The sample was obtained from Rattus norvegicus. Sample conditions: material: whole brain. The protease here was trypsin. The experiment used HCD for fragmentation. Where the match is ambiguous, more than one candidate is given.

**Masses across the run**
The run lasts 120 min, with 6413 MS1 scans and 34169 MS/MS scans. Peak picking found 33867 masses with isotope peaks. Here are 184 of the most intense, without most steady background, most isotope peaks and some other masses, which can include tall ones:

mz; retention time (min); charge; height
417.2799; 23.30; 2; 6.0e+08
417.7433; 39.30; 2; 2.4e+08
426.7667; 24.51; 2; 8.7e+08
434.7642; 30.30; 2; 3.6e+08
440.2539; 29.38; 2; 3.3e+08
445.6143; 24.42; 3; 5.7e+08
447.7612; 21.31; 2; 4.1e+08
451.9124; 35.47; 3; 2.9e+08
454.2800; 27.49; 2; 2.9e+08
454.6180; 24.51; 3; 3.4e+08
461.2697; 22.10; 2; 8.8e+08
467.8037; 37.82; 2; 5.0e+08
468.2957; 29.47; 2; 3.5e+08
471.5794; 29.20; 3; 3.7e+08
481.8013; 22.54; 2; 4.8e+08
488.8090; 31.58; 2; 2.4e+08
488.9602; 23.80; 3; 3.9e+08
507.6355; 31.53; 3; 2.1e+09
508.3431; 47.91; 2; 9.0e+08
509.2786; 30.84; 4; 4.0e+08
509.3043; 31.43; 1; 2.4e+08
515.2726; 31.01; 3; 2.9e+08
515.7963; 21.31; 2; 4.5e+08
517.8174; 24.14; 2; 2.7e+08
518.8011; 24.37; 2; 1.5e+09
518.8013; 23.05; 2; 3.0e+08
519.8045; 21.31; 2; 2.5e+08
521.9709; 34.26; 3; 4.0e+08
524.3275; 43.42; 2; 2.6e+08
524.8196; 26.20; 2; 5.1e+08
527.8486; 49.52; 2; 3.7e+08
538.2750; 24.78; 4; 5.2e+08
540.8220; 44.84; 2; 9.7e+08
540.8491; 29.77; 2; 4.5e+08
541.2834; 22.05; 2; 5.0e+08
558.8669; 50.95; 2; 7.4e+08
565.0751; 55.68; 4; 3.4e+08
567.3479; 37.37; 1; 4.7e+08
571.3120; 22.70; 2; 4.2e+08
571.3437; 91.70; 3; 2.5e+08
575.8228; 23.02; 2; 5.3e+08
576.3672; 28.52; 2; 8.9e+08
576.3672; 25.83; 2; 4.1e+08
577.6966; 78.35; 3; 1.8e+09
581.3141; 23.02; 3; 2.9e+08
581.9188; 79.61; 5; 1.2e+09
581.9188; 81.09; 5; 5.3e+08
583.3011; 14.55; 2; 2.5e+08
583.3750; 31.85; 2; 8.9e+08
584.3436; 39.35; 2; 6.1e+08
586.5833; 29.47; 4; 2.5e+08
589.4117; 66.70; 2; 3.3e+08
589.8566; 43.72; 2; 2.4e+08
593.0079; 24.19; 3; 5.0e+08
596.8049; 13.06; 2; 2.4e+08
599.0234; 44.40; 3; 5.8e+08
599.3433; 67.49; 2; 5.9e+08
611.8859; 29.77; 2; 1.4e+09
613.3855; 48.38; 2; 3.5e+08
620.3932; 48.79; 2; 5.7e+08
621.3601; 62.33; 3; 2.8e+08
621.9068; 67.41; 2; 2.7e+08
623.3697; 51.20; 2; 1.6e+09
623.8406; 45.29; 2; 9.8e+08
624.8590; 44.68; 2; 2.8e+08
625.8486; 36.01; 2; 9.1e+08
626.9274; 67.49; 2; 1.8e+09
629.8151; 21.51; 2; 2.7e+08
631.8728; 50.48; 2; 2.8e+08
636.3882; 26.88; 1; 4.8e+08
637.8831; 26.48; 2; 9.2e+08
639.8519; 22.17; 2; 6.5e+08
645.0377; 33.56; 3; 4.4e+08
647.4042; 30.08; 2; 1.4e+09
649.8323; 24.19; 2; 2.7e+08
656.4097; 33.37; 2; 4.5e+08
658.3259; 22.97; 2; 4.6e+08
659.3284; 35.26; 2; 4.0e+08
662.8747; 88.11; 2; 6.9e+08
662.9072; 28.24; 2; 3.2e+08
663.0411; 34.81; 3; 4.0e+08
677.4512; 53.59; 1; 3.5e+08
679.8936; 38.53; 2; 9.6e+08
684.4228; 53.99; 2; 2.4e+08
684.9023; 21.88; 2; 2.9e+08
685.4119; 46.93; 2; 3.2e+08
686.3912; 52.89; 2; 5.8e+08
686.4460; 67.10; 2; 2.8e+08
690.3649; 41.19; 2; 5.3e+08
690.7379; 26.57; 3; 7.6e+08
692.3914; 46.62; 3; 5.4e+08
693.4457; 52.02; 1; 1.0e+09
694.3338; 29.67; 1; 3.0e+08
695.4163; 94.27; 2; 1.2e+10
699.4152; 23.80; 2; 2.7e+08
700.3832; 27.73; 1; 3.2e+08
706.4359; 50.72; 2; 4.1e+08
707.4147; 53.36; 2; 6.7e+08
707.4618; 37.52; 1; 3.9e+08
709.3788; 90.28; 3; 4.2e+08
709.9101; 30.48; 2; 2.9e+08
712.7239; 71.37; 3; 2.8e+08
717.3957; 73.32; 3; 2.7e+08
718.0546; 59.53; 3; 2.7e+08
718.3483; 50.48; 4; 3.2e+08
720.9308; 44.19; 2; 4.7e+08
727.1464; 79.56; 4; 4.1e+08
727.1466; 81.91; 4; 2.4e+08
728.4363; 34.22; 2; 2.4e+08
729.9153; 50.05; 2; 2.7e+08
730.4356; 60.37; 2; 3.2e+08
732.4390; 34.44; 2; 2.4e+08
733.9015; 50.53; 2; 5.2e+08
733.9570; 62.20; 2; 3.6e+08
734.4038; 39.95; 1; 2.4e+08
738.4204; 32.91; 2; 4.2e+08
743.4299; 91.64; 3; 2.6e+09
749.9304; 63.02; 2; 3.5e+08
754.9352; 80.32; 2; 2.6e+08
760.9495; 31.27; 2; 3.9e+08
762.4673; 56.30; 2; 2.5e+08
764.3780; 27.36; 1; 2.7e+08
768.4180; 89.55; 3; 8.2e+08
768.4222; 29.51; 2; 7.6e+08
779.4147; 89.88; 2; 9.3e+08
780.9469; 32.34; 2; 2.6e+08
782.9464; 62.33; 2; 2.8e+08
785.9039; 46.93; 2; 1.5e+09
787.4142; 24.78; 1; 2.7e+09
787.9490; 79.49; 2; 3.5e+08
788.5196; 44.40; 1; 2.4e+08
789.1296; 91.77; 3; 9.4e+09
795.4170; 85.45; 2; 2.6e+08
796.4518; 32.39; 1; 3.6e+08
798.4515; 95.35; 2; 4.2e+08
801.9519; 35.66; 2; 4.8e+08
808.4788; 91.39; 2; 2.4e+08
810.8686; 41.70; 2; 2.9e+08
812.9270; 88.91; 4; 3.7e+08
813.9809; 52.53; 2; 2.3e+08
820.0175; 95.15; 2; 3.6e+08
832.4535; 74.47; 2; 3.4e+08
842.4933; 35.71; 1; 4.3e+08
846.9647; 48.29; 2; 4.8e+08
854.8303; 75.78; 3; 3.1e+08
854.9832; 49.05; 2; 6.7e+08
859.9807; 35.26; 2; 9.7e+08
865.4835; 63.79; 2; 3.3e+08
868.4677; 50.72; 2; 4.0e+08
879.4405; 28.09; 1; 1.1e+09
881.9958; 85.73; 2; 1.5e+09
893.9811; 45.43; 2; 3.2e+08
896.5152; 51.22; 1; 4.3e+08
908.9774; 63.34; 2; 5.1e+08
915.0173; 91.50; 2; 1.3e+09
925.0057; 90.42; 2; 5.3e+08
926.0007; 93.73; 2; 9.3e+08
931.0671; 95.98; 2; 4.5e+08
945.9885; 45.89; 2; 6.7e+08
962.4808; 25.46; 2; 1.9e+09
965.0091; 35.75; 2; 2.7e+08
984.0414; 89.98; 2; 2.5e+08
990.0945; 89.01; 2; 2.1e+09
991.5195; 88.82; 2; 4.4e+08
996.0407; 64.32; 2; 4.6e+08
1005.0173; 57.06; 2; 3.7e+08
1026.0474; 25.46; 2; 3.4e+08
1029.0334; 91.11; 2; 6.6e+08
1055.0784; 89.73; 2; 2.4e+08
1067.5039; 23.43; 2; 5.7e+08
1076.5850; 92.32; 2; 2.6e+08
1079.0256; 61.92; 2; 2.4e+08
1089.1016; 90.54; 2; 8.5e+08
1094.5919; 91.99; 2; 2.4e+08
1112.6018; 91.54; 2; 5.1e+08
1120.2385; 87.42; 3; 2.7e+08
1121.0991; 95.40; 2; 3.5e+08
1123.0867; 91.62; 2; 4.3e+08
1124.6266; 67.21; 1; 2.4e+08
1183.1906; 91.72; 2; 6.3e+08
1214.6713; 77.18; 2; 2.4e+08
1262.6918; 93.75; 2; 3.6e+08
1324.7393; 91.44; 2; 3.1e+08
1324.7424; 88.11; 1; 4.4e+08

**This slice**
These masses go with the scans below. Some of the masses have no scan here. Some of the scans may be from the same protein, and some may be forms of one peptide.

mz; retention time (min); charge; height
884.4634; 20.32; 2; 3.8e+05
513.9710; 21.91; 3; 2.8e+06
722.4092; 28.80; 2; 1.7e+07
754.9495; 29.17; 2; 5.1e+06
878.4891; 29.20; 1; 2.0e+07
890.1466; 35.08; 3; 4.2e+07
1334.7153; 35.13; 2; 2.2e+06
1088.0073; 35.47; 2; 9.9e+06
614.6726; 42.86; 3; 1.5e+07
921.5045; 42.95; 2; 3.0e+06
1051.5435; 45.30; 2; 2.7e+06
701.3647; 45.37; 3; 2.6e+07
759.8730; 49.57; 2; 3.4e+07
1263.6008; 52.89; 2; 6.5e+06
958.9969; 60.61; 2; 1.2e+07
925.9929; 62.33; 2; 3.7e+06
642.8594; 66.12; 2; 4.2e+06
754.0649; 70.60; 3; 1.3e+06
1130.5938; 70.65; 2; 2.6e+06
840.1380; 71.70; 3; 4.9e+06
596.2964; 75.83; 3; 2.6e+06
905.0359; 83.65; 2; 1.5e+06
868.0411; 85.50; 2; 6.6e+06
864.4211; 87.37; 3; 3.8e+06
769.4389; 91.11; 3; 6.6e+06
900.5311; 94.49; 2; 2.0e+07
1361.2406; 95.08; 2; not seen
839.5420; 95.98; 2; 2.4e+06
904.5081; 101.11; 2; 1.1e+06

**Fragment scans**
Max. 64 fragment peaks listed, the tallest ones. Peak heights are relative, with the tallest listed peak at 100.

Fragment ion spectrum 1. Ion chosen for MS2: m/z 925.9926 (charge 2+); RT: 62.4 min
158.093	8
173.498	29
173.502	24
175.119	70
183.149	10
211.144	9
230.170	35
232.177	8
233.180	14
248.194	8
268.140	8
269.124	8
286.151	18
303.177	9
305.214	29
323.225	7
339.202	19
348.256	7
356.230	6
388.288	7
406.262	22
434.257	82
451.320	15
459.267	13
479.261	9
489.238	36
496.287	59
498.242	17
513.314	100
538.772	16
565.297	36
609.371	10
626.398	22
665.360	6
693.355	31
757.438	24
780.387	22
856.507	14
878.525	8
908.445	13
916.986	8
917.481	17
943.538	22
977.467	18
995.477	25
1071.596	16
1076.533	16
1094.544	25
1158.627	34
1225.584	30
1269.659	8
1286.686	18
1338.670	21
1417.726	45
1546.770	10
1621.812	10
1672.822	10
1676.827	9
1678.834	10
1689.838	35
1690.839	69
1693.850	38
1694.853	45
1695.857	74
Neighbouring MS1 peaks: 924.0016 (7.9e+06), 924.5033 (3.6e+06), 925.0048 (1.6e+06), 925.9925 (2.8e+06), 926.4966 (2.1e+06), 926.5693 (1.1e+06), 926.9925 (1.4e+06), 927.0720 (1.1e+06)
Peptide call: [TMTpro]-EMQSQSVMLPLQR
Certainty: 0.99
Next best: n/a
Protein: Complement C1q tumor necrosis factor-related protein 4 (C1qtnf4, A6HN85)
Ions assigned: 175.119 is y1+, 303.177 is y2+, 513.314 is y4+, 626.398 is y5+, 757.438 is y6+, 856.507 is y7+, 943.538 is y8+, 1071.596 is y9+, 1158.627 is y10+, 1286.686 is y11+, 1417.726 is y12+, 434.257 is b1+, 565.297 is b2+, 693.355 is b3+, 780.387 is b4+, 908.445 is b5+, 995.477 is b6+, 1094.544 is b7+, 1225.584 is b8+, 1338.670 is b9+, 158.093 is y1-NH3+, 286.151 is y2-NH3+, 496.287 is y4-NH3+, 609.371 is y5-NH3+, 1269.659 is y11-NH3+, 977.467 is b6-H2O+, 1076.533 is b7-H2O+, 406.262 is a1+, 665.360 is a3+, 916.986 is p-H2O++, 917.481 is p-NH3++, 183.149 is internal LP-CO, 211.144 is internal LP, 339.202 is internal PLQ, 305.214 is intact tag

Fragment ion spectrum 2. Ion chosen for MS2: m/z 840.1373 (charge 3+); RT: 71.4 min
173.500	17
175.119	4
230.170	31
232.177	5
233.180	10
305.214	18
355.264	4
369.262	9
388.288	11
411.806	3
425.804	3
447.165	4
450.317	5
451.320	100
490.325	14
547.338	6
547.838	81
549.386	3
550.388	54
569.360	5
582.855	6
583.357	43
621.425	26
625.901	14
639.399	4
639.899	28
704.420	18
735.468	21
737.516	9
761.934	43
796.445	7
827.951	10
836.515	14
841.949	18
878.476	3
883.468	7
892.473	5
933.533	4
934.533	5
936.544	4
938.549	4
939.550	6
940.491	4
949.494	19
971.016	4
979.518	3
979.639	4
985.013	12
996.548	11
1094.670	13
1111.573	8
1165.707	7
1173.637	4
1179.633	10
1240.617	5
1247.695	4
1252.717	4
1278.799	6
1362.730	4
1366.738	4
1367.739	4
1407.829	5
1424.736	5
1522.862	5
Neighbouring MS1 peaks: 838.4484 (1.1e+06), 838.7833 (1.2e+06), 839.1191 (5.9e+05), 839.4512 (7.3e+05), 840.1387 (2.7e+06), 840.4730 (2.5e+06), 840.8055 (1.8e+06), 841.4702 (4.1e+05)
Peptide call: [TMTpro]-K[TMTpro]LEDAIEDC[Carbamidomethyl]TNAVK[TMTpro]
Certainty: 0.99
Next best: n/a
Protein: DnaJ homolog subfamily C member 7 (Dnajc7, A0A0G2K435)
Ions assigned: 451.320 is y1+, 550.388 is y2+, 621.425 is y3+, 735.468 is y4+, 836.515 is y5+, 996.548 is y6+, 1111.573 is y7+, 1240.617 is y8+, 1424.736 is y10+, 737.516 is b1+, 369.262 is b1++, 425.804 is b2++, 979.639 is b3+, 490.325 is b3++, 1094.670 is b4+, 547.838 is b4++, 1165.707 is b5+, 583.357 is b5++, 1278.799 is b6+, 639.899 is b6++, 1407.829 is b7+, 704.420 is b7++, 1522.862 is b8+, 761.934 is b8++, 841.949 is b9++, 892.473 is b10++, 949.494 is b11++, 985.013 is b12++, 979.518 is y6-NH3+, 883.468 is b10-H2O++, 940.491 is b11-H2O++, 447.165 is internal C[Carbamidomethyl]TNA, 305.214 is intact tag

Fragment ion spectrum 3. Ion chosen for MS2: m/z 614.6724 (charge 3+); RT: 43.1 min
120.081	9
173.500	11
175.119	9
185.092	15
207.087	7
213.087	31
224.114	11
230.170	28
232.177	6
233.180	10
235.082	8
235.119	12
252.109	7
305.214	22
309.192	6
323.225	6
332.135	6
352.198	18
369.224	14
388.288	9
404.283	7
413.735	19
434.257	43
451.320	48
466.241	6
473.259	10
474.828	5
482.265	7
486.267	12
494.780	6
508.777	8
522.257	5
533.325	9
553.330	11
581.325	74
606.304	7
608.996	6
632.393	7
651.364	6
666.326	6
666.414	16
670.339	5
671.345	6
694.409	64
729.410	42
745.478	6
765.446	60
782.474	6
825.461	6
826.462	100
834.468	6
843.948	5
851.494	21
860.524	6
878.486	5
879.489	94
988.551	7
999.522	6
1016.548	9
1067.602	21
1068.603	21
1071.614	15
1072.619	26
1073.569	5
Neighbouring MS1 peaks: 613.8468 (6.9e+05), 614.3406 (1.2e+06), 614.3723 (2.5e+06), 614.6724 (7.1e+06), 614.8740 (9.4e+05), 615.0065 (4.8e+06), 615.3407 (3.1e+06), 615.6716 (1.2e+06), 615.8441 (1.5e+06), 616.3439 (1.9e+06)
Peptide call: [TMTpro]-EFIANHPDYK[TMTpro]
Certainty: 0.99
Next best: n/a
Protein: Glutamate--cysteine ligase catalytic subunit (Gclc, P19468)
Ions assigned: 451.320 is y1+, 729.410 is y3+, 826.462 is y4+, 413.735 is y4++, 482.265 is y5++, 434.257 is b1+, 581.325 is b2+, 694.409 is b3+, 765.446 is b4+, 879.489 is b5+, 1016.548 is b6+, 508.777 is b6++, 473.259 is y5-H2O++, 999.522 is b6-NH3+, 606.304 is b8-NH3++, 553.330 is a2+, 666.414 is a3+, 851.494 is a5+, 988.551 is a6+, 608.996 is p-NH3+++, 185.092 is internal PD-CO, 213.087 is internal PD, 224.114 is internal NH-CO, 235.119 is internal HP, 252.109 is internal NH, 120.081 is imm(F), 305.214 is intact tag

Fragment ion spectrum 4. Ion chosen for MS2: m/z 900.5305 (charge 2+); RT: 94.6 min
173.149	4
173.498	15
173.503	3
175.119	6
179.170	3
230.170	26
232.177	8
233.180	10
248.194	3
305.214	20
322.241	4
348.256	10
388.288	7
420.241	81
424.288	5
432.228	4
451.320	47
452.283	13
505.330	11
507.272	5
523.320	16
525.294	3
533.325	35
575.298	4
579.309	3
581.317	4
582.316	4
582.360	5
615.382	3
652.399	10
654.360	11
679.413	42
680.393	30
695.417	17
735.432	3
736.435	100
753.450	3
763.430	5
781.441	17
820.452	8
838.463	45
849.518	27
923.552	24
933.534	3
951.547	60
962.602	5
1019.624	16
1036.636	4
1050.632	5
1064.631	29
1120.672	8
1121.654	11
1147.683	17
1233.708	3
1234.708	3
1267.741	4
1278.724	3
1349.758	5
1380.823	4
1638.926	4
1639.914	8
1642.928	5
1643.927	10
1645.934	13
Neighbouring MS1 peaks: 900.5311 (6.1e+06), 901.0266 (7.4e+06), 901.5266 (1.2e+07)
Peptide call: [TMTpro]-DIFTGLIGPMK[TMTpro]
Certainty: 0.99
Next best: n/a
Protein: Ceruloplasmin (Cp, P13635)
Ions assigned: 451.320 is y1+, 582.360 is y2+, 679.413 is y3+, 736.435 is y4+, 849.518 is y5+, 962.602 is y6+, 1019.624 is y7+, 1120.672 is y8+, 1267.741 is y9+, 1380.823 is y10+, 420.241 is b1+, 533.325 is b2+, 680.393 is b3+, 781.441 is b4+, 838.463 is b5+, 951.547 is b6+, 1064.631 is b7+, 1121.654 is b8+, 763.430 is b4-H2O+, 820.452 is b5-H2O+, 933.534 is b6-H2O+, 505.330 is a2+, 652.399 is a3+, 753.450 is a4+, 923.552 is a6+, 1036.636 is a7+, 305.214 is intact tag

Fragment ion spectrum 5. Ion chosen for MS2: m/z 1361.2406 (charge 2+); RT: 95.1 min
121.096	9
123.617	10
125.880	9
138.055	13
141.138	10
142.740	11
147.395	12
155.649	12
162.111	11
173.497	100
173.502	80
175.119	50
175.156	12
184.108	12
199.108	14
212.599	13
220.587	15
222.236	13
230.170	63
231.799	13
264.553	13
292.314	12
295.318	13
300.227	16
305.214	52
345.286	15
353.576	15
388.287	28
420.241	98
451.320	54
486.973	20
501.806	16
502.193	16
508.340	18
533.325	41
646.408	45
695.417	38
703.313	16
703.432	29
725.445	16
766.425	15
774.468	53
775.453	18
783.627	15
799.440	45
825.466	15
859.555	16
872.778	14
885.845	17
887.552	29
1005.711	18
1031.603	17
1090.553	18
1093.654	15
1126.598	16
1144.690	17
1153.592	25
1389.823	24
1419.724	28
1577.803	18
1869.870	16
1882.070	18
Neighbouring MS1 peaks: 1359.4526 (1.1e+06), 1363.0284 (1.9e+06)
Peptide call: [TMTpro]-DLLGAISGIASPYTASTPNINSVR
Certainty: 0.90
Next best: n/a
Protein: Dedicator of cytokinesis 9 (Dock9, F1LSM8)
Ions assigned: 175.119 is y1+, 799.440 is y7+, 1419.724 is y13+, 1577.803 is y15+, 420.241 is b1+, 533.325 is b2+, 646.408 is b3+, 703.432 is b4+, 774.468 is b5+, 887.552 is b6+, 1031.603 is b8+, 1144.690 is b9+, 859.555 is a6+, 305.214 is intact tag

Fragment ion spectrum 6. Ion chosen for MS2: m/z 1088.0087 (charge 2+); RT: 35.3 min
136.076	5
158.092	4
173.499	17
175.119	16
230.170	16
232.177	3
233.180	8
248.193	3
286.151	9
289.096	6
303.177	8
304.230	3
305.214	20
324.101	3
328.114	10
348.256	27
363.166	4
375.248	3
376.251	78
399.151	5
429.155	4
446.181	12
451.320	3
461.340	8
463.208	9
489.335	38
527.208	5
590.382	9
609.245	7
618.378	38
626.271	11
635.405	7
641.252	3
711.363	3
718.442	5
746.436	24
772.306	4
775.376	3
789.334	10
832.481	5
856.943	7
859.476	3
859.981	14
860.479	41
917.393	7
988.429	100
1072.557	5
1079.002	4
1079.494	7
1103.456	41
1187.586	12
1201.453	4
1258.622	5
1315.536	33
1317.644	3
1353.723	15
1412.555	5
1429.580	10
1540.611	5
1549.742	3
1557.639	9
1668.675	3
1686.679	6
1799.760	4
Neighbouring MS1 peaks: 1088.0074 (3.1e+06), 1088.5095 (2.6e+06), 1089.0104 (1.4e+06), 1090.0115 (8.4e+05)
Peptide call: [TMTpro]-ALEQNPDDAQYYC[Carbamidomethyl]QR
Certainty: 0.99
Next best: n/a
Protein: Protein SGT1 homolog (Sugt1, B0BN85)
Ions assigned: 175.119 is y1+, 303.177 is y2+, 463.208 is y3+, 626.271 is y4+, 789.334 is y5+, 917.393 is y6+, 988.429 is y7+, 1103.456 is y8+, 1315.536 is y10+, 1429.580 is y11+, 1557.639 is y12+, 1686.679 is y13+, 1799.760 is y14+, 376.251 is b1+, 489.335 is b2+, 618.378 is b3+, 746.436 is b4+, 860.479 is b5+, 1072.557 is b7+, 1187.586 is b8+, 1258.622 is b9+, 1549.742 is b11+, 158.092 is y1-NH3+, 286.151 is y2-NH3+, 446.181 is y3-NH3+, 609.245 is y4-NH3+, 772.306 is y5-NH3+, 1201.453 is y9-NH3+, 1412.555 is y11-NH3+, 1540.611 is y12-NH3+, 1668.675 is y13-H2O+, 348.256 is a1+, 461.340 is a2+, 590.382 is a3+, 718.442 is a4+, 832.481 is a5+, 1079.002 is p-H2O++, 1079.494 is p-NH3++, 289.096 is internal C[Carbamidomethyl]Q, 324.101 is internal YC[Carbamidomethyl], 328.114 is internal PDD, 363.166 is internal AQY, 399.151 is internal PDDA, 527.208 is internal PDDAQ, 136.076 is imm(Y), 305.214 is intact tag

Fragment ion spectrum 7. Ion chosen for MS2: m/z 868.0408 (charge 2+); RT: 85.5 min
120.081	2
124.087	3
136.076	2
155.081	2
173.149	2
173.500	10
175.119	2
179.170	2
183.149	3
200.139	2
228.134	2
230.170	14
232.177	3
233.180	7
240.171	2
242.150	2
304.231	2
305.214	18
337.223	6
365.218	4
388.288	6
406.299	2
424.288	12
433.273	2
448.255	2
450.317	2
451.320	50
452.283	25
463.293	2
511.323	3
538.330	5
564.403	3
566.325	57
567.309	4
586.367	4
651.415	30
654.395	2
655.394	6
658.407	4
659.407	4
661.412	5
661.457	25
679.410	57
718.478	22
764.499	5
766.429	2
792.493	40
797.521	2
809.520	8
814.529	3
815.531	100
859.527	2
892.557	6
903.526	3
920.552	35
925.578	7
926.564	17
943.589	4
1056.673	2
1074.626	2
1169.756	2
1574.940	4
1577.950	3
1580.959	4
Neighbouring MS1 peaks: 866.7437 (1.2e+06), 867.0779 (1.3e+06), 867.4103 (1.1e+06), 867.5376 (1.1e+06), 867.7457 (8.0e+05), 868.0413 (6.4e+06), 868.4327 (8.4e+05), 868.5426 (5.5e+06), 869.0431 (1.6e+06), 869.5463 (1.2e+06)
Peptide call: [TMTpro]-FNIIQPGPIK[TMTpro]
Certainty: 0.99
Next best: n/a
Protein: 2,4-dienoyl-CoA reductase [(3E)-enoyl-CoA-producing], mitochondrial (Decr1, Q64591)
Ions assigned: 451.320 is y1+, 564.403 is y2+, 661.457 is y3+, 718.478 is y4+, 815.531 is y5+, 943.589 is y6+, 1056.673 is y7+, 1169.756 is y8+, 452.283 is b1+, 566.325 is b2+, 679.410 is b3+, 792.493 is b4+, 920.552 is b5+, 1074.626 is b7+, 926.564 is y6-NH3+, 903.526 is b5-NH3+, 424.288 is a1+, 538.330 is a2+, 651.415 is a3+, 764.499 is a4+, 892.557 is a5+, 859.527 is p-NH3++, 155.081 is internal PG, 200.139 is internal NI-CO, 228.134 is internal NI, 242.150 is internal IQ, 365.218 is internal PGPI, 120.081 is imm(F), 305.214 is intact tag

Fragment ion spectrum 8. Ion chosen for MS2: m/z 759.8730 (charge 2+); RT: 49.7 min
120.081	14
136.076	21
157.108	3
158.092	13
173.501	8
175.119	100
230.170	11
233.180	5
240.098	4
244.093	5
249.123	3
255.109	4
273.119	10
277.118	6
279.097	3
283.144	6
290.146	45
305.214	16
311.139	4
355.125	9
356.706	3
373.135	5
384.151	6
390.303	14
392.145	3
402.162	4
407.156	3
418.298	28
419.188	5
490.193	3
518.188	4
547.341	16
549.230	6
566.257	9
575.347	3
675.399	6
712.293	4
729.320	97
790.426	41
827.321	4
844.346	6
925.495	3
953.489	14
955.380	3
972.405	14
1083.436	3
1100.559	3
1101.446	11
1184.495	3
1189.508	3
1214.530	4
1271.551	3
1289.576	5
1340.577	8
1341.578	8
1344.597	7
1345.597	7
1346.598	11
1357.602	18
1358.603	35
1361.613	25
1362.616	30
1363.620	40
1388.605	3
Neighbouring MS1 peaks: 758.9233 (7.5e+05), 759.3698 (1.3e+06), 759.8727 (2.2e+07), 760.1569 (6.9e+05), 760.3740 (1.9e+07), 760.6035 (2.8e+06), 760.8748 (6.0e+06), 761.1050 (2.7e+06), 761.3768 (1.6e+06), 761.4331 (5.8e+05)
Peptide call: [TMTpro]-IEQDYFEDR
Certainty: 0.99
Next best: n/a
Protein: Metaxin-2 (Mtx2, F7FAZ7)
Ions assigned: 175.119 is y1+, 290.146 is y2+, 419.188 is y3+, 566.257 is y4+, 729.320 is y5+, 844.346 is y6+, 972.405 is y7+, 1101.446 is y8+, 418.298 is b1+, 547.341 is b2+, 675.399 is b3+, 790.426 is b4+, 953.489 is b5+, 1100.559 is b6+, 157.108 is y1-H2O+, 158.092 is y1-NH3+, 273.119 is y2-NH3+, 402.162 is y3-NH3+, 549.230 is y4-NH3+, 712.293 is y5-NH3+, 827.321 is y6-NH3+, 955.380 is y7-NH3+, 1083.436 is y8-H2O+, 390.303 is a1+, 925.495 is a5+, 244.093 is internal QD, 249.123 is internal FE-CO, 277.118 is internal FE, 279.097 is internal DY, 283.144 is internal YF-CO, 311.139 is internal YF, 355.125 is internal EQD-H2O, 373.135 is internal EQD, 392.145 is internal FED, 407.156 is internal QDY, 120.081 is imm(F), 136.076 is imm(Y), 305.214 is intact tag

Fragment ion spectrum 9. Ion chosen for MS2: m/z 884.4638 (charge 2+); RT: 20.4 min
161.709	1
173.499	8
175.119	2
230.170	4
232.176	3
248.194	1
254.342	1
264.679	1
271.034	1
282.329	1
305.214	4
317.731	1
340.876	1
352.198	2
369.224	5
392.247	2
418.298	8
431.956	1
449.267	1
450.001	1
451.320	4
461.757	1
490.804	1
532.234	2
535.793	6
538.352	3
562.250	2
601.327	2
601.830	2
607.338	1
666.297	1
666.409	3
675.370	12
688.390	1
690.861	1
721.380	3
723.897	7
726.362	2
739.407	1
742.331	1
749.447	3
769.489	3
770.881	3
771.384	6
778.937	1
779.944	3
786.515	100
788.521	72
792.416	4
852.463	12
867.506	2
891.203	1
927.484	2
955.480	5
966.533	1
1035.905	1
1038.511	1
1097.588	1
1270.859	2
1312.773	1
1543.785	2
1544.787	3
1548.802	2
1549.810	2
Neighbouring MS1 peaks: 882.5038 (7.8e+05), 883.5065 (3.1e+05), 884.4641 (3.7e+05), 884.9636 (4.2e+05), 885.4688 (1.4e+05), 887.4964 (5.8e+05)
Peptide call: [TMTpro]-SGSANAYM[Oxidation]QSK[TMTpro]
Certainty: 0.90
Next best: n/a
Protein: A-type voltage-gated potassium channel KCND2 (Kcnd2, Q63881)
Ions assigned: 451.320 is y1+, 538.352 is y2+, 666.409 is y3+, 392.247 is b1+, 449.267 is b2+, 607.338 is b4+, 721.380 is b5+, 792.416 is b6+, 955.480 is b7+, 749.447 is y4-CH4SO+, 1097.588 is y7-CH4SO+, 1038.511 is b8-CH4SO+, 927.484 is a7+, 852.463 is p-CH4SO++, 305.214 is intact tag

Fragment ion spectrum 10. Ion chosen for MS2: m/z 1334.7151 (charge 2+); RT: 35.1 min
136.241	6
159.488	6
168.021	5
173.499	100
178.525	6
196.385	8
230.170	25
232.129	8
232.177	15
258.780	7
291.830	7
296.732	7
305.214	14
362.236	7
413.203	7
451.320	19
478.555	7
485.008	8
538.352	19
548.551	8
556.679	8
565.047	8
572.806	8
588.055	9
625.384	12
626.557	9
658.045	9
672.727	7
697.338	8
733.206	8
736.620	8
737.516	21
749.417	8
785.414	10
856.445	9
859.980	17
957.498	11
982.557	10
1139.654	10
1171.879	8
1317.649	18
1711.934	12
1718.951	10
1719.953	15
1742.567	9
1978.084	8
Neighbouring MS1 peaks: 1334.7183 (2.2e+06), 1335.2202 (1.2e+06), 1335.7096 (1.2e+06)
Peptide call: [TMTpro]-K[TMTpro]EESGSLGTVDTAC[Carbamidomethyl]SSK[TMTpro]
Certainty: 0.99
Next best: n/a
Protein: G protein-regulated inducer of neurite outgrowth 1 (Gprin1, A0A8I6AJM0)
Ions assigned: 451.320 is y1+, 538.352 is y2+, 625.384 is y3+, 785.414 is y4+, 856.445 is y5+, 957.498 is y6+, 737.516 is b1+, 1139.654 is b5+, 749.417 is b9++, 1711.934 is b11+, 305.214 is intact tag

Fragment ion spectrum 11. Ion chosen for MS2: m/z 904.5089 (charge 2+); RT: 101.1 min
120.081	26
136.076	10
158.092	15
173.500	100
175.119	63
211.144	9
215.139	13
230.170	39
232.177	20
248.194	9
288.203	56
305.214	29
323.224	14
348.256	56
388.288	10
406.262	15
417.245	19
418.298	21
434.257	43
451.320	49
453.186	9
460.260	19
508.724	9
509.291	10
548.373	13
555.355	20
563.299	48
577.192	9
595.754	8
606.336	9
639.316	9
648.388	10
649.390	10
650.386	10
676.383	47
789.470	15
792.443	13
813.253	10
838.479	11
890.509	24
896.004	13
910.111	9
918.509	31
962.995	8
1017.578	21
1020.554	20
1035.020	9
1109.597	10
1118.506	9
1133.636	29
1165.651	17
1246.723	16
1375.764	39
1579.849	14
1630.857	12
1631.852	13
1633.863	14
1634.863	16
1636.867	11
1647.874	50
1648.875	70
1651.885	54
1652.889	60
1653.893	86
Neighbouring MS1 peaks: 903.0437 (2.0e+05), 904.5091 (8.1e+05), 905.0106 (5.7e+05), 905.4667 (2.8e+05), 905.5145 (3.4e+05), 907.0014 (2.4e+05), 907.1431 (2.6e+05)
Peptide call: [TMTpro]-EEIIEVFVQELR
Certainty: 0.99
Next best: n/a
Protein: Vasodilator-stimulated phosphoprotein (Vasp, F7EWC1)
Ions assigned: 175.119 is y1+, 288.203 is y2+, 417.245 is y3+, 890.509 is y7+, 434.257 is b1+, 563.299 is b2+, 676.383 is b3+, 789.470 is b4+, 918.509 is b5+, 1017.578 is b6+, 158.092 is y1-NH3+, 406.262 is a1+, 648.388 is a3+, 896.004 is p-NH3++, 120.081 is imm(F), 305.214 is intact tag

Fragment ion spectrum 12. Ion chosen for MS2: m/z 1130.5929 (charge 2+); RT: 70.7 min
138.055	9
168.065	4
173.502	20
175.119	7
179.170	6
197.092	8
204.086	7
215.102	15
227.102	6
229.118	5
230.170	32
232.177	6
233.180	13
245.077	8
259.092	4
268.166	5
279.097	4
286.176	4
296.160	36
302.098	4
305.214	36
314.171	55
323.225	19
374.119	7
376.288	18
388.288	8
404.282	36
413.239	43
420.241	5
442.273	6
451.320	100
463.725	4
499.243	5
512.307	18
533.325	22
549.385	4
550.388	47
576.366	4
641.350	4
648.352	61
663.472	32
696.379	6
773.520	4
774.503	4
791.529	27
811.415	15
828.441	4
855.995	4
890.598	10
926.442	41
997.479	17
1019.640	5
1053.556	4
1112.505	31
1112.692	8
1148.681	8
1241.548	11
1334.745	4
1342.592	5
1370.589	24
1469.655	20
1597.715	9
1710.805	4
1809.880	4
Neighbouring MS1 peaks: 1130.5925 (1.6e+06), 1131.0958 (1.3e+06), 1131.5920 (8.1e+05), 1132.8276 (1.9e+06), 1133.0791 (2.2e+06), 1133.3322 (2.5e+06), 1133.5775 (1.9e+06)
Peptide call: [TMTpro]-VEDYDADEEVQLVK[TMTpro]
Certainty: 0.99
Next best: n/a
Protein: Basal cell adhesion molecule (Bcam, Q9ESS6)
Ions assigned: 451.320 is y1+, 550.388 is y2+, 663.472 is y3+, 791.529 is y4+, 890.598 is y5+, 1019.640 is y6+, 1148.681 is y7+, 1334.745 is y9+, 404.282 is b1+, 533.325 is b2+, 648.352 is b3+, 811.415 is b4+, 926.442 is b5+, 997.479 is b6+, 1112.505 is b7+, 1241.548 is b8+, 1370.589 is b9+, 1469.655 is b10+, 1597.715 is b11+, 1710.805 is b12+, 1809.880 is b13+, 773.520 is y4-H2O+, 774.503 is y4-NH3+, 376.288 is a1+, 1342.592 is a9+, 229.118 is internal EV, 245.077 is internal ED, 259.092 is internal EE, 279.097 is internal DY, 302.098 is internal DAD, 374.119 is internal DEE, 305.214 is intact tag

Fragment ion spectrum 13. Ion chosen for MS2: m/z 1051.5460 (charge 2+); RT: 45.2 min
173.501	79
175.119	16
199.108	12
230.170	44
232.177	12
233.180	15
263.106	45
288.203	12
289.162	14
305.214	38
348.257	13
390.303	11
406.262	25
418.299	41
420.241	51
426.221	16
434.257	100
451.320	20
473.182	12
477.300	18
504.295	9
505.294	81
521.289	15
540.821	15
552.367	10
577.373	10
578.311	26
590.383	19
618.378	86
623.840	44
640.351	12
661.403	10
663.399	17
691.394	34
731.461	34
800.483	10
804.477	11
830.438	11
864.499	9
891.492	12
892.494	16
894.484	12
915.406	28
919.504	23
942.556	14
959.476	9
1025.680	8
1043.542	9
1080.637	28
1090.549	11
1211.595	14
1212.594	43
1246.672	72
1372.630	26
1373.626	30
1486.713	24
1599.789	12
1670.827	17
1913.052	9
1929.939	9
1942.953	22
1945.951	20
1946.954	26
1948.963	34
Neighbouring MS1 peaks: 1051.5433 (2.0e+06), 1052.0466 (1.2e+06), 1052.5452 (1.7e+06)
Peptide call: [TMTpro]-EALIC[Carbamidomethyl]PTC[Carbamidomethyl]NVTIHNR
Certainty: 0.99
Next best: n/a
Protein: Rho guanine nucleotide exchange factor 2 (Arhgef2, Q5FVC2)
Ions assigned: 175.119 is y1+, 289.162 is y2+, 426.221 is y3+, 640.351 is y5+, 1211.595 is y10+, 434.257 is b1+, 505.294 is b2+, 618.378 is b3+, 731.461 is b4+, 891.492 is b5+, 406.262 is a1+, 477.300 is a2+, 590.383 is a3+, 473.182 is internal PTC[Carbamidomethyl]N, 305.214 is intact tag

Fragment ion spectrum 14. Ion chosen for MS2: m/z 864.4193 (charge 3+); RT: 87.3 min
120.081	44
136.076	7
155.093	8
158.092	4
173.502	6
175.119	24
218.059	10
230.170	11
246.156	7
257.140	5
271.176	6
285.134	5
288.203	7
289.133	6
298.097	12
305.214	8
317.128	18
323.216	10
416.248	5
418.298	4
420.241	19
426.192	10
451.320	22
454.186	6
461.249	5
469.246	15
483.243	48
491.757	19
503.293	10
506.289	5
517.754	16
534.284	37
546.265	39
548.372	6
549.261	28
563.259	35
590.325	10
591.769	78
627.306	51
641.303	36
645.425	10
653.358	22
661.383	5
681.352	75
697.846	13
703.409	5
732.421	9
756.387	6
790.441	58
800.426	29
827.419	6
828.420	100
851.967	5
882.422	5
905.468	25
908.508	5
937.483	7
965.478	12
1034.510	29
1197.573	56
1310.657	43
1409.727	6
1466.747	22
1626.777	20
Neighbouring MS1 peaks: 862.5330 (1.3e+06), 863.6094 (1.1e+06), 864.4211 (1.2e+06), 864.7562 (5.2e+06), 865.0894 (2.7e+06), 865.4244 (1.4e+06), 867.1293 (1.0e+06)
Peptide call: [TMTpro]-DNFFHC[Carbamidomethyl]GVLYEDSLSSQIR
Certainty: 0.99
Next best: n/a
Protein: Integral membrane protein 2C (Itm2c, Q5PQL7)
Ions assigned: 175.119 is y1+, 288.203 is y2+, 503.293 is y4+, 590.325 is y5+, 703.409 is y6+, 790.441 is y7+, 905.468 is y8+, 1034.510 is y9+, 517.754 is y9++, 1197.573 is y10+, 1310.657 is y11+, 1409.727 is y12+, 1466.747 is y13+, 1626.777 is y14+, 882.422 is y15++, 420.241 is b1+, 534.284 is b2+, 681.352 is b3+, 828.420 is b4+, 965.478 is b5+, 483.243 is b5++, 563.259 is b6++, 591.769 is b7++, 641.303 is b8++, 697.846 is b9++, 158.092 is y1-NH3+, 271.176 is y2-NH3+, 506.289 is a2+, 653.358 is a3+, 800.426 is a4+, 937.483 is a5+, 218.059 is internal C[Carbamidomethyl]G, 257.140 is internal FH-CO, 285.134 is internal FH, 298.097 is internal HC[Carbamidomethyl], 317.128 is internal C[Carbamidomethyl]GV, 454.186 is internal HC[Carbamidomethyl]GV, 120.081 is imm(F), 136.076 is imm(Y), 305.214 is intact tag

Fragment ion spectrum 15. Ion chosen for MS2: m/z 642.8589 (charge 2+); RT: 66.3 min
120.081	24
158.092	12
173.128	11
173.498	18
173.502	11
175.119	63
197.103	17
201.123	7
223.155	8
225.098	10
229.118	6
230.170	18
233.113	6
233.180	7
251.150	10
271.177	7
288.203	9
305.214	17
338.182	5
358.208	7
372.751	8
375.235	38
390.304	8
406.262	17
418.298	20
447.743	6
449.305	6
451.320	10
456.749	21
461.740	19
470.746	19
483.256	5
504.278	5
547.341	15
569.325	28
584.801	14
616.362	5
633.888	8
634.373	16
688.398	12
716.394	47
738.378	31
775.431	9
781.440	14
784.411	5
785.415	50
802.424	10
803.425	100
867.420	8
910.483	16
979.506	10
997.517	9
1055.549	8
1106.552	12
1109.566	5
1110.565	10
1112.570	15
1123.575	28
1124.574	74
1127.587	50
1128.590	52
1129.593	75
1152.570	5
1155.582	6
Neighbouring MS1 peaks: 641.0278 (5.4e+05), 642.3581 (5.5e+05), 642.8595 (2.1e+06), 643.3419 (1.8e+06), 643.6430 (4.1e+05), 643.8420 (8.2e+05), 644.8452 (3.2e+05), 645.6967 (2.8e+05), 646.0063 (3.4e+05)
Peptide call: [TMTpro]-LESFESLR
Certainty: 0.99
Next best: n/a
Protein: Rho guanine nucleotide exchange factor 2 (Arhgef2, Q5FVC2)
Ions assigned: 175.119 is y1+, 288.203 is y2+, 375.235 is y3+, 504.278 is y4+, 738.378 is y6+, 867.420 is y7+, 418.298 is b1+, 547.341 is b2+, 634.373 is b3+, 781.440 is b4+, 910.483 is b5+, 997.517 is b6+, 158.092 is y1-NH3+, 271.177 is y2-NH3+, 358.208 is y3-NH3+, 616.362 is b3-H2O+, 979.506 is b6-H2O+, 390.304 is a1+, 120.081 is imm(F), 305.214 is intact tag

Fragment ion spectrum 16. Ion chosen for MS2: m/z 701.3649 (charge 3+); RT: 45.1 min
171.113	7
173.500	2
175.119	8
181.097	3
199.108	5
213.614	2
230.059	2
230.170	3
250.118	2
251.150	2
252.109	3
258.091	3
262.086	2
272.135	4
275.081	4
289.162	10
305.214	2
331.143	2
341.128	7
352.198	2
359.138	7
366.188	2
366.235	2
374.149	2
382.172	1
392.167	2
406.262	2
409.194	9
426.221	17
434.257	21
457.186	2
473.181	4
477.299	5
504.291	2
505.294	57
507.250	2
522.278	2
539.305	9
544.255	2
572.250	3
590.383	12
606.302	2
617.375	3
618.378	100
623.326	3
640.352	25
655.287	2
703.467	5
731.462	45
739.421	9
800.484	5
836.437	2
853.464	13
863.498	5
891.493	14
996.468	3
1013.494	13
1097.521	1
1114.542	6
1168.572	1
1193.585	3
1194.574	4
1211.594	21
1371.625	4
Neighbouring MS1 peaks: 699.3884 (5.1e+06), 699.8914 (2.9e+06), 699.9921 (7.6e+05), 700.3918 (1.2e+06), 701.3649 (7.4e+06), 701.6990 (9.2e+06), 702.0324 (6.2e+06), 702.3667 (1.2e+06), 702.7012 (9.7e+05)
Same neutral mass as scan 13, at another charge and at about the same time. Shared peaks include scan 13's b3+, b4+, b5+, y1+, y2+, y3+, y5+ and y10+.
Peptide call: [TMTpro]-EALIC[Carbamidomethyl]PTC[Carbamidomethyl]NVTIHNR
Certainty: 0.99
Next best: n/a
Protein: Rho guanine nucleotide exchange factor 2 (Arhgef2, Q5FVC2)
Ions assigned: 175.119 is y1+, 289.162 is y2+, 426.221 is y3+, 213.614 is y3++, 539.305 is y4+, 640.352 is y5+, 739.421 is y6+, 853.464 is y7+, 1013.494 is y8+, 507.250 is y8++, 1114.542 is y9+, 1211.594 is y10+, 606.302 is y10++, 1371.625 is y11+, 434.257 is b1+, 505.294 is b2+, 618.378 is b3+, 731.462 is b4+, 891.493 is b5+, 272.135 is y2-NH3+, 409.194 is y3-NH3+, 522.278 is y4-NH3+, 623.326 is y5-NH3+, 836.437 is y7-NH3+, 996.468 is y8-NH3+, 1097.521 is y9-NH3+, 1193.585 is y10-H2O+, 1194.574 is y10-NH3+, 406.262 is a1+, 477.299 is a2+, 590.383 is a3+, 703.467 is a4+, 863.498 is a5+, 171.113 is internal PT-CO, 181.097 is internal PT-H2O, 199.108 is internal PT, 251.150 is internal IH, 252.109 is internal HN, 258.091 is internal C[Carbamidomethyl]P, 262.086 is internal TC[Carbamidomethyl], 275.081 is internal C[Carbamidomethyl]N, 341.128 is internal C[Carbamidomethyl]PT-H2O, 352.198 is internal TIH, 359.138 is internal C[Carbamidomethyl]PT, 374.149 is internal C[Carbamidomethyl]NV, 473.181 is internal PTC[Carbamidomethyl]N, 572.250 is internal PTC[Carbamidomethyl]NV, 305.214 is intact tag

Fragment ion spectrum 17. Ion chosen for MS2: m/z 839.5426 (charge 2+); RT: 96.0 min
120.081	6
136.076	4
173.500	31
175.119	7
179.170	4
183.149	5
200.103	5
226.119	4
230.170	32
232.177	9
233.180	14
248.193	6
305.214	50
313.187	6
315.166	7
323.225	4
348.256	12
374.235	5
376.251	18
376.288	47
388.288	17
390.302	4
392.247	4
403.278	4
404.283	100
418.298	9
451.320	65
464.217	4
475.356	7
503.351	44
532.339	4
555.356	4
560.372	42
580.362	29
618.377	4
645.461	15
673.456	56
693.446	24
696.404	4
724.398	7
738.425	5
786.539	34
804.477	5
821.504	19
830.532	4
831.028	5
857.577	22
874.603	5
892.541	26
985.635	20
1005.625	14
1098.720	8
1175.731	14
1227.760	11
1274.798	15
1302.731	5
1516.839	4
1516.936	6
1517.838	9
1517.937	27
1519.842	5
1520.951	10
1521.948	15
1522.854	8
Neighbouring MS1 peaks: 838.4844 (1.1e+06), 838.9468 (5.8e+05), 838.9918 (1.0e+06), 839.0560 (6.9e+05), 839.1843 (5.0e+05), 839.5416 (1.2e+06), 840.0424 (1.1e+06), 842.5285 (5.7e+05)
Peptide call: [TMTpro]-VVGLLAQLEK[TMTpro]
Certainty: 0.99
Next best: n/a
Protein: Cytosolic carboxypeptidase 1 (Agtpbp1, A6KAI4)
Ions assigned: 451.320 is y1+, 580.362 is y2+, 693.446 is y3+, 821.504 is y4+, 892.541 is y5+, 1005.625 is y6+, 1175.731 is y8+, 1274.798 is y9+, 404.283 is b1+, 503.351 is b2+, 560.372 is b3+, 673.456 is b4+, 786.539 is b5+, 857.577 is b6+, 985.635 is b7+, 1098.720 is b8+, 1227.760 is b9+, 804.477 is y4-NH3+, 376.288 is a1+, 475.356 is a2+, 645.461 is a4+, 830.532 is p-H2O++, 831.028 is p-NH3++, 200.103 is internal AQ, 313.187 is internal LAQ, 305.214 is intact tag

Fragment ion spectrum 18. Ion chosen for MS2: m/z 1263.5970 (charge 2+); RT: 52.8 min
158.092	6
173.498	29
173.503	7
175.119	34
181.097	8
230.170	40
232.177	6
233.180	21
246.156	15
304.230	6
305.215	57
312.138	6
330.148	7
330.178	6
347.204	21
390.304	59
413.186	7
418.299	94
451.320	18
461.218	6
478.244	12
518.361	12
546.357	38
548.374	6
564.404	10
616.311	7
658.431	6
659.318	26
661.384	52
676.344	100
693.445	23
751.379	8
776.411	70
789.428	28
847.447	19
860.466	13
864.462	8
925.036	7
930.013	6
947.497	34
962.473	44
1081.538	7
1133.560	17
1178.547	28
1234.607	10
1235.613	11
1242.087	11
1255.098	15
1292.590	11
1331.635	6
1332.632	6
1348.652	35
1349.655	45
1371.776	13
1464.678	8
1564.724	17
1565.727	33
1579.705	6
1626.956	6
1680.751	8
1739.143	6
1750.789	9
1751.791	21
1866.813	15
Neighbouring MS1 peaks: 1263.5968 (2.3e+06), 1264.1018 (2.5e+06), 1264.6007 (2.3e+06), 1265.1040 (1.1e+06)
Peptide call: [TMTpro]-LQDDADTDNTGESALPTMTAR
Certainty: 0.99
Next best: n/a
Protein: A-type voltage-gated potassium channel KCND2 (Kcnd2, Q63881)
Ions assigned: 175.119 is y1+, 246.156 is y2+, 347.204 is y3+, 478.244 is y4+, 676.344 is y6+, 789.428 is y7+, 860.466 is y8+, 947.497 is y9+, 1133.560 is y11+, 1234.607 is y12+, 1348.652 is y13+, 1564.724 is y15+, 1750.789 is y17+, 418.299 is b1+, 546.357 is b2+, 661.384 is b3+, 776.411 is b4+, 847.447 is b5+, 962.473 is b6+, 1178.547 is b8+, 1292.590 is b9+, 1579.705 is b12+, 158.092 is y1-NH3+, 330.178 is y3-NH3+, 461.218 is y4-NH3+, 659.318 is y6-NH3+, 1331.635 is y13-NH3+, 390.304 is a1+, 518.361 is a2+, 1255.098 is p-NH3++, 312.138 is internal PTM-H2O, 330.148 is internal PTM, 305.215 is intact tag, 1235.613 is y12+ 13C, 1332.632 is y13-NH3+ 13C, 1349.655 is y13+ 13C

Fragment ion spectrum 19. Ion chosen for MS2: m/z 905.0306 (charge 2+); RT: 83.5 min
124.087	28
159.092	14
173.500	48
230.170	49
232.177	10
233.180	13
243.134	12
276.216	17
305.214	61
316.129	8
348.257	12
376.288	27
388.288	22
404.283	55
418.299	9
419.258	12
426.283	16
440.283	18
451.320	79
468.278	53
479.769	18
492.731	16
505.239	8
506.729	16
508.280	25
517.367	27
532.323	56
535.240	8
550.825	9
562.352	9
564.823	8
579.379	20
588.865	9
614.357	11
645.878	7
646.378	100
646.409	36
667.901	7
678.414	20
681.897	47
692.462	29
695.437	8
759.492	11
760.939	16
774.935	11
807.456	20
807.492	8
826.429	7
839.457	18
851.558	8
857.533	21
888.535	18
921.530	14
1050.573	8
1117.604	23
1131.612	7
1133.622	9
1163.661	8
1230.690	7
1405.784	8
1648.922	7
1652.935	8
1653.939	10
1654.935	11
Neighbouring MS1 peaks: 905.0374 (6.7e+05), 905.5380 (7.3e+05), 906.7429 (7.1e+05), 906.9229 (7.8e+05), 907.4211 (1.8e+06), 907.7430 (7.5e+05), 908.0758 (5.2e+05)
Peptide call: [TMTpro]-VLELENDLQK[TMTpro]
Certainty: 0.99
Next best: n/a
Protein: Huntingtin interacting protein 1 (Hip1, A0ABK0LGQ7)
Ions assigned: 451.320 is y1+, 579.379 is y2+, 692.462 is y3+, 807.492 is y4+, 921.530 is y5+, 1050.573 is y6+, 1163.661 is y7+, 1405.784 is y9+, 404.283 is b1+, 517.367 is b2+, 646.409 is b3+, 759.492 is b4+, 888.535 is b5+, 1117.604 is b7+, 1230.690 is b8+, 562.352 is y2-NH3+, 376.288 is a1+, 305.214 is intact tag

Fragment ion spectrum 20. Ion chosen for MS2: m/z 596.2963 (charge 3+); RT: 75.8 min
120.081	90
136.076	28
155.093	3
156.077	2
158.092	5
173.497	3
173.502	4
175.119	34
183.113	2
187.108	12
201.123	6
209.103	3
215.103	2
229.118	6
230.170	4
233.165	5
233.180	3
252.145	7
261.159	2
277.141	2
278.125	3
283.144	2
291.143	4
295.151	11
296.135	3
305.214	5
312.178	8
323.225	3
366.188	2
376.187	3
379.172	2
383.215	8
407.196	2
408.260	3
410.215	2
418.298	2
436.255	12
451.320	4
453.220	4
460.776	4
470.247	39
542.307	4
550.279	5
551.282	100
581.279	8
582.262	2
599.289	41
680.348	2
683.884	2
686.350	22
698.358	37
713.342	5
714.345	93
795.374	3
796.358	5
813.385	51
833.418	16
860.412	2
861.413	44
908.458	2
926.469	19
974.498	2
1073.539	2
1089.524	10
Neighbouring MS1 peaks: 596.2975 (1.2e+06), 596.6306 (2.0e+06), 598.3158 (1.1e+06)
Peptide call: [TMTpro]-MDYFLDVESAHR
Certainty: 0.99
Next best: n/a
Protein: Phosphatase and actin regulator 1 (Phactr1, P62024)
Ions assigned: 175.119 is y1+, 312.178 is y2+, 383.215 is y3+, 470.247 is y4+, 599.289 is y5+, 698.358 is y6+, 813.385 is y7+, 407.196 is y7++, 926.469 is y8+, 1073.539 is y9+, 436.255 is b1+, 551.282 is b2+, 714.345 is b3+, 861.413 is b4+, 974.498 is b5+, 1089.524 is b6+, 158.092 is y1-NH3+, 295.151 is y2-NH3+, 366.188 is y3-NH3+, 453.220 is y4-NH3+, 581.279 is y5-H2O+, 582.262 is y5-NH3+, 291.143 is y5-H2O++, 680.348 is y6-H2O+, 795.374 is y7-H2O+, 796.358 is y7-NH3+, 908.458 is y8-H2O+, 408.260 is a1+, 686.350 is a3+, 833.418 is a4+, 187.108 is internal DV-CO, 201.123 is internal LD-CO, 209.103 is internal AH, 215.103 is internal DV, 229.118 is internal LD, 233.165 is internal FL-CO, 261.159 is internal FL, 278.125 is internal SAH-H2O, 296.135 is internal SAH, 376.187 is internal FLD, 120.081 is imm(F), 136.076 is imm(Y), 305.214 is intact tag

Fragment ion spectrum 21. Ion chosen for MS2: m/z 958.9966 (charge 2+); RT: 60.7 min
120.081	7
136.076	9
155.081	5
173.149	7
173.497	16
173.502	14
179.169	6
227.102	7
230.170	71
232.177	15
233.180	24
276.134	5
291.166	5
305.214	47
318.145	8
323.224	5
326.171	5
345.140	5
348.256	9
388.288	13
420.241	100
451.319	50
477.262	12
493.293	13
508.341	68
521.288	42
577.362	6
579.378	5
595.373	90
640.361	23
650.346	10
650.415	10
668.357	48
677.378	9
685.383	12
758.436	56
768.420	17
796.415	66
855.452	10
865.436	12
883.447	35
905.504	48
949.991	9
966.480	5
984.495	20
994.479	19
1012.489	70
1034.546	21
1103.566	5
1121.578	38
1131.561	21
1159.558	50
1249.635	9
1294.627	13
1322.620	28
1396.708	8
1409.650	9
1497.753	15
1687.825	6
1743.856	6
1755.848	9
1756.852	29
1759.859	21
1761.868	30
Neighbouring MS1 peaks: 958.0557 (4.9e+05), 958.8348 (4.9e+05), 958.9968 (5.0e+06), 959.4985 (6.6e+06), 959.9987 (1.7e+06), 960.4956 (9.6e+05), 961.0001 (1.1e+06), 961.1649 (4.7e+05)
Peptide call: [TMTpro]-DTFQSEFYSGK[TMTpro]
Certainty: 0.99
Next best: n/a
Protein: Serine protease inhibitor A3N (Serpina3n, P09006)
Ions assigned: 451.319 is y1+, 508.341 is y2+, 595.373 is y3+, 758.436 is y4+, 905.504 is y5+, 1034.546 is y6+, 1121.578 is y7+, 1249.635 is y8+, 1396.708 is y9+, 1497.753 is y10+, 420.241 is b1+, 521.288 is b2+, 668.357 is b3+, 796.415 is b4+, 883.447 is b5+, 1012.489 is b6+, 1159.558 is b7+, 1322.620 is b8+, 1409.650 is b9+, 577.362 is y3-H2O+, 1103.566 is y7-H2O+, 650.346 is b3-H2O+, 865.436 is b5-H2O+, 994.479 is b6-H2O+, 493.293 is a2+, 640.361 is a3+, 768.420 is a4+, 855.452 is a5+, 984.495 is a6+, 1131.561 is a7+, 1294.627 is a8+, 949.991 is p-H2O++, 276.134 is internal FQ, 345.140 is internal QSE, 120.081 is imm(F), 136.076 is imm(Y), 305.214 is intact tag

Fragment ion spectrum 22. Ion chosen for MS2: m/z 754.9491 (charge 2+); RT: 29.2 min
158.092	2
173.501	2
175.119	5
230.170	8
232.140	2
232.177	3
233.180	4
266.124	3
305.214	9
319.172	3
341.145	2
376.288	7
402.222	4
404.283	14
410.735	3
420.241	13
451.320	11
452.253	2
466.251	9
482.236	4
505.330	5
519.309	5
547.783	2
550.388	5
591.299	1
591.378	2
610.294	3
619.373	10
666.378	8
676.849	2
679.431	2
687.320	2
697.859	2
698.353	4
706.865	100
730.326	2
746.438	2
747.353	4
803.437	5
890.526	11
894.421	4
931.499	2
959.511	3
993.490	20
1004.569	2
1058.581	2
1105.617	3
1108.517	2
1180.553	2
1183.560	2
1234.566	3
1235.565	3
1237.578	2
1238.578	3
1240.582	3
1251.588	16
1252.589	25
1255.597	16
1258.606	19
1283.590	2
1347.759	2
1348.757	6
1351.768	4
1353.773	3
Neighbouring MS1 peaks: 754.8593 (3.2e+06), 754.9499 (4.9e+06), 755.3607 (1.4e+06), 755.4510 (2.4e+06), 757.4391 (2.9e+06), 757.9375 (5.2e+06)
Peptide call: [TMTpro]-VTNPNEVK[TMTpro]
Certainty: 0.99
Next best: n/a
Protein: Regulator of G-protein signaling 9 (Rgs9, P49805)
Ions assigned: 451.320 is y1+, 550.388 is y2+, 679.431 is y3+, 890.526 is y5+, 1004.569 is y6+, 1105.617 is y7+, 404.283 is b1+, 505.330 is b2+, 619.373 is b3+, 959.511 is b6+, 1058.581 is b7+, 376.288 is a1+, 591.378 is a3+, 746.438 is p-NH3++, 305.214 is intact tag

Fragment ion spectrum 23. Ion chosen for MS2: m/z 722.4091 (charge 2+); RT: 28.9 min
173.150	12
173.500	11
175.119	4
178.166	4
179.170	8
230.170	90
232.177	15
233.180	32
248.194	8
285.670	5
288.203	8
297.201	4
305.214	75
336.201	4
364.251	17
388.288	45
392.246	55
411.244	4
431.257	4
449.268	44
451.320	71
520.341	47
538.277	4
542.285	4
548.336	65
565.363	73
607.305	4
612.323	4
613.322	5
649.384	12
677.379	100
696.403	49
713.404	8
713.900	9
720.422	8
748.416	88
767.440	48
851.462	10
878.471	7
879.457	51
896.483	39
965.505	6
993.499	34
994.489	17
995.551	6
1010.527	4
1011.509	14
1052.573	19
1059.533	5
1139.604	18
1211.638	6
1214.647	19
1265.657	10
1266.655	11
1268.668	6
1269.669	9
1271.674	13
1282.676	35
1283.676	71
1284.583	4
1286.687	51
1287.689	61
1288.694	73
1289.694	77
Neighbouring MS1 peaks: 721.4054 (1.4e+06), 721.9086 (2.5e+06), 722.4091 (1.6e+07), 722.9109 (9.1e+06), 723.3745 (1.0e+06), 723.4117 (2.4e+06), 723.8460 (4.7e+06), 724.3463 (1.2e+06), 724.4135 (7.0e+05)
Peptide call: [TMTpro]-SGVEAMNK[TMTpro]
Certainty: 0.99
Next best: n/a
Protein: 2,4-dienoyl-CoA reductase [(3E)-enoyl-CoA-producing], mitochondrial (Decr1, Q64591)
Ions assigned: 451.320 is y1+, 565.363 is y2+, 696.403 is y3+, 767.440 is y4+, 896.483 is y5+, 995.551 is y6+, 1052.573 is y7+, 392.246 is b1+, 449.268 is b2+, 548.336 is b3+, 677.379 is b4+, 748.416 is b5+, 879.457 is b6+, 993.499 is b7+, 878.471 is y5-H2O+, 431.257 is b2-H2O+, 364.251 is a1+, 520.341 is a3+, 649.384 is a4+, 720.422 is a5+, 851.462 is a6+, 965.505 is a7+, 713.404 is p-H2O++, 713.900 is p-NH3++, 305.214 is intact tag

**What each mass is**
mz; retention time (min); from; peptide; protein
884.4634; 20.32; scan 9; [TMTpro]-SGSANAYM[Oxidation]QSK[TMTpro]; Kcnd2
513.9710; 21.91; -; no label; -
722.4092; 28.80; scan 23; [TMTpro]-SGVEAMNK[TMTpro]; Decr1
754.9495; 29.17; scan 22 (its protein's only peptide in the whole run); [TMTpro]-VTNPNEVK[TMTpro]; Rgs9 (rests on one peptide)
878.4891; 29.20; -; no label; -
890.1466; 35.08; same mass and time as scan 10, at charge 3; [TMTpro]-K[TMTpro]EESGSLGTVDTAC[Carbamidomethyl]SSK[TMTpro]; Gprin1
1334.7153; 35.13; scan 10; [TMTpro]-K[TMTpro]EESGSLGTVDTAC[Carbamidomethyl]SSK[TMTpro]; Gprin1
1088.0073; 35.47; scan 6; [TMTpro]-ALEQNPDDAQYYC[Carbamidomethyl]QR; Sugt1
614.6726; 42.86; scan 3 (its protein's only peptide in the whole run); [TMTpro]-EFIANHPDYK[TMTpro]; Gclc (rests on one peptide)
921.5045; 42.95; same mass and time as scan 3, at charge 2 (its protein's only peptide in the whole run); [TMTpro]-EFIANHPDYK[TMTpro]; Gclc (rests on one peptide)
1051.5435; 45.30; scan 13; [TMTpro]-EALIC[Carbamidomethyl]PTC[Carbamidomethyl]NVTIHNR; Arhgef2
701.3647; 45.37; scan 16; [TMTpro]-EALIC[Carbamidomethyl]PTC[Carbamidomethyl]NVTIHNR; Arhgef2
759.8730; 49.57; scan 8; [TMTpro]-IEQDYFEDR; Mtx2
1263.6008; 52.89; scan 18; [TMTpro]-LQDDADTDNTGESALPTMTAR; Kcnd2
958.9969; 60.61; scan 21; [TMTpro]-DTFQSEFYSGK[TMTpro]; Serpina3n
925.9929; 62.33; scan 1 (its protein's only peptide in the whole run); [TMTpro]-EMQSQSVMLPLQR; C1qtnf4 (rests on one peptide)
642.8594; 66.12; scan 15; [TMTpro]-LESFESLR; Arhgef2
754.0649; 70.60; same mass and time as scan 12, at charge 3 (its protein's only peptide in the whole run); [TMTpro]-VEDYDADEEVQLVK[TMTpro]; Bcam (rests on one peptide)
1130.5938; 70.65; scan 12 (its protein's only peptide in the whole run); [TMTpro]-VEDYDADEEVQLVK[TMTpro]; Bcam (rests on one peptide)
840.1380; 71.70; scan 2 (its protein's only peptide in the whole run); [TMTpro]-K[TMTpro]LEDAIEDC[Carbamidomethyl]TNAVK[TMTpro]; Dnajc7 (rests on one peptide)
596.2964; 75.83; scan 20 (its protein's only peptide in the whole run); [TMTpro]-MDYFLDVESAHR; Phactr1 (rests on one peptide)
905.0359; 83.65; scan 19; [TMTpro]-VLELENDLQK[TMTpro]; Hip1
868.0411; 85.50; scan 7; [TMTpro]-FNIIQPGPIK[TMTpro]; Decr1
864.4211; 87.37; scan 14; [TMTpro]-DNFFHC[Carbamidomethyl]GVLYEDSLSSQIR; Itm2c
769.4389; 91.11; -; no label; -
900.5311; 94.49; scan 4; [TMTpro]-DIFTGLIGPMK[TMTpro]; Cp
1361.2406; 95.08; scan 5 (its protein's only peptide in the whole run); [TMTpro]-DLLGAISGIASPYTASTPNINSVR; Dock9 (rests on one peptide)
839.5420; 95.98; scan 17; [TMTpro]-VVGLLAQLEK[TMTpro]; Agtpbp1
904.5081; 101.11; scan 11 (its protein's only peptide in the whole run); [TMTpro]-EEIIEVFVQELR; Vasp (rests on one peptide)

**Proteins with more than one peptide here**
- Scans 7 and 23: 2 peptides of 2,4-dienoyl-CoA reductase [(3E)-enoyl-CoA-producing], mitochondrial (Decr1, Q64591). These scans cover residues 215-222 and 235-244 of its 335 residues.
- Scans 9 and 18: 2 peptides of A-type voltage-gated potassium channel KCND2 (Kcnd2, Q63881). These scans cover residues 148-168 and 438-448 of its 630 residues.
- Scans 13, 15 and 16: 2 peptides of Rho guanine nucleotide exchange factor 2 (Arhgef2, Q5FVC2). These scans cover residues 64-78 and 644-651 of its 985 residues.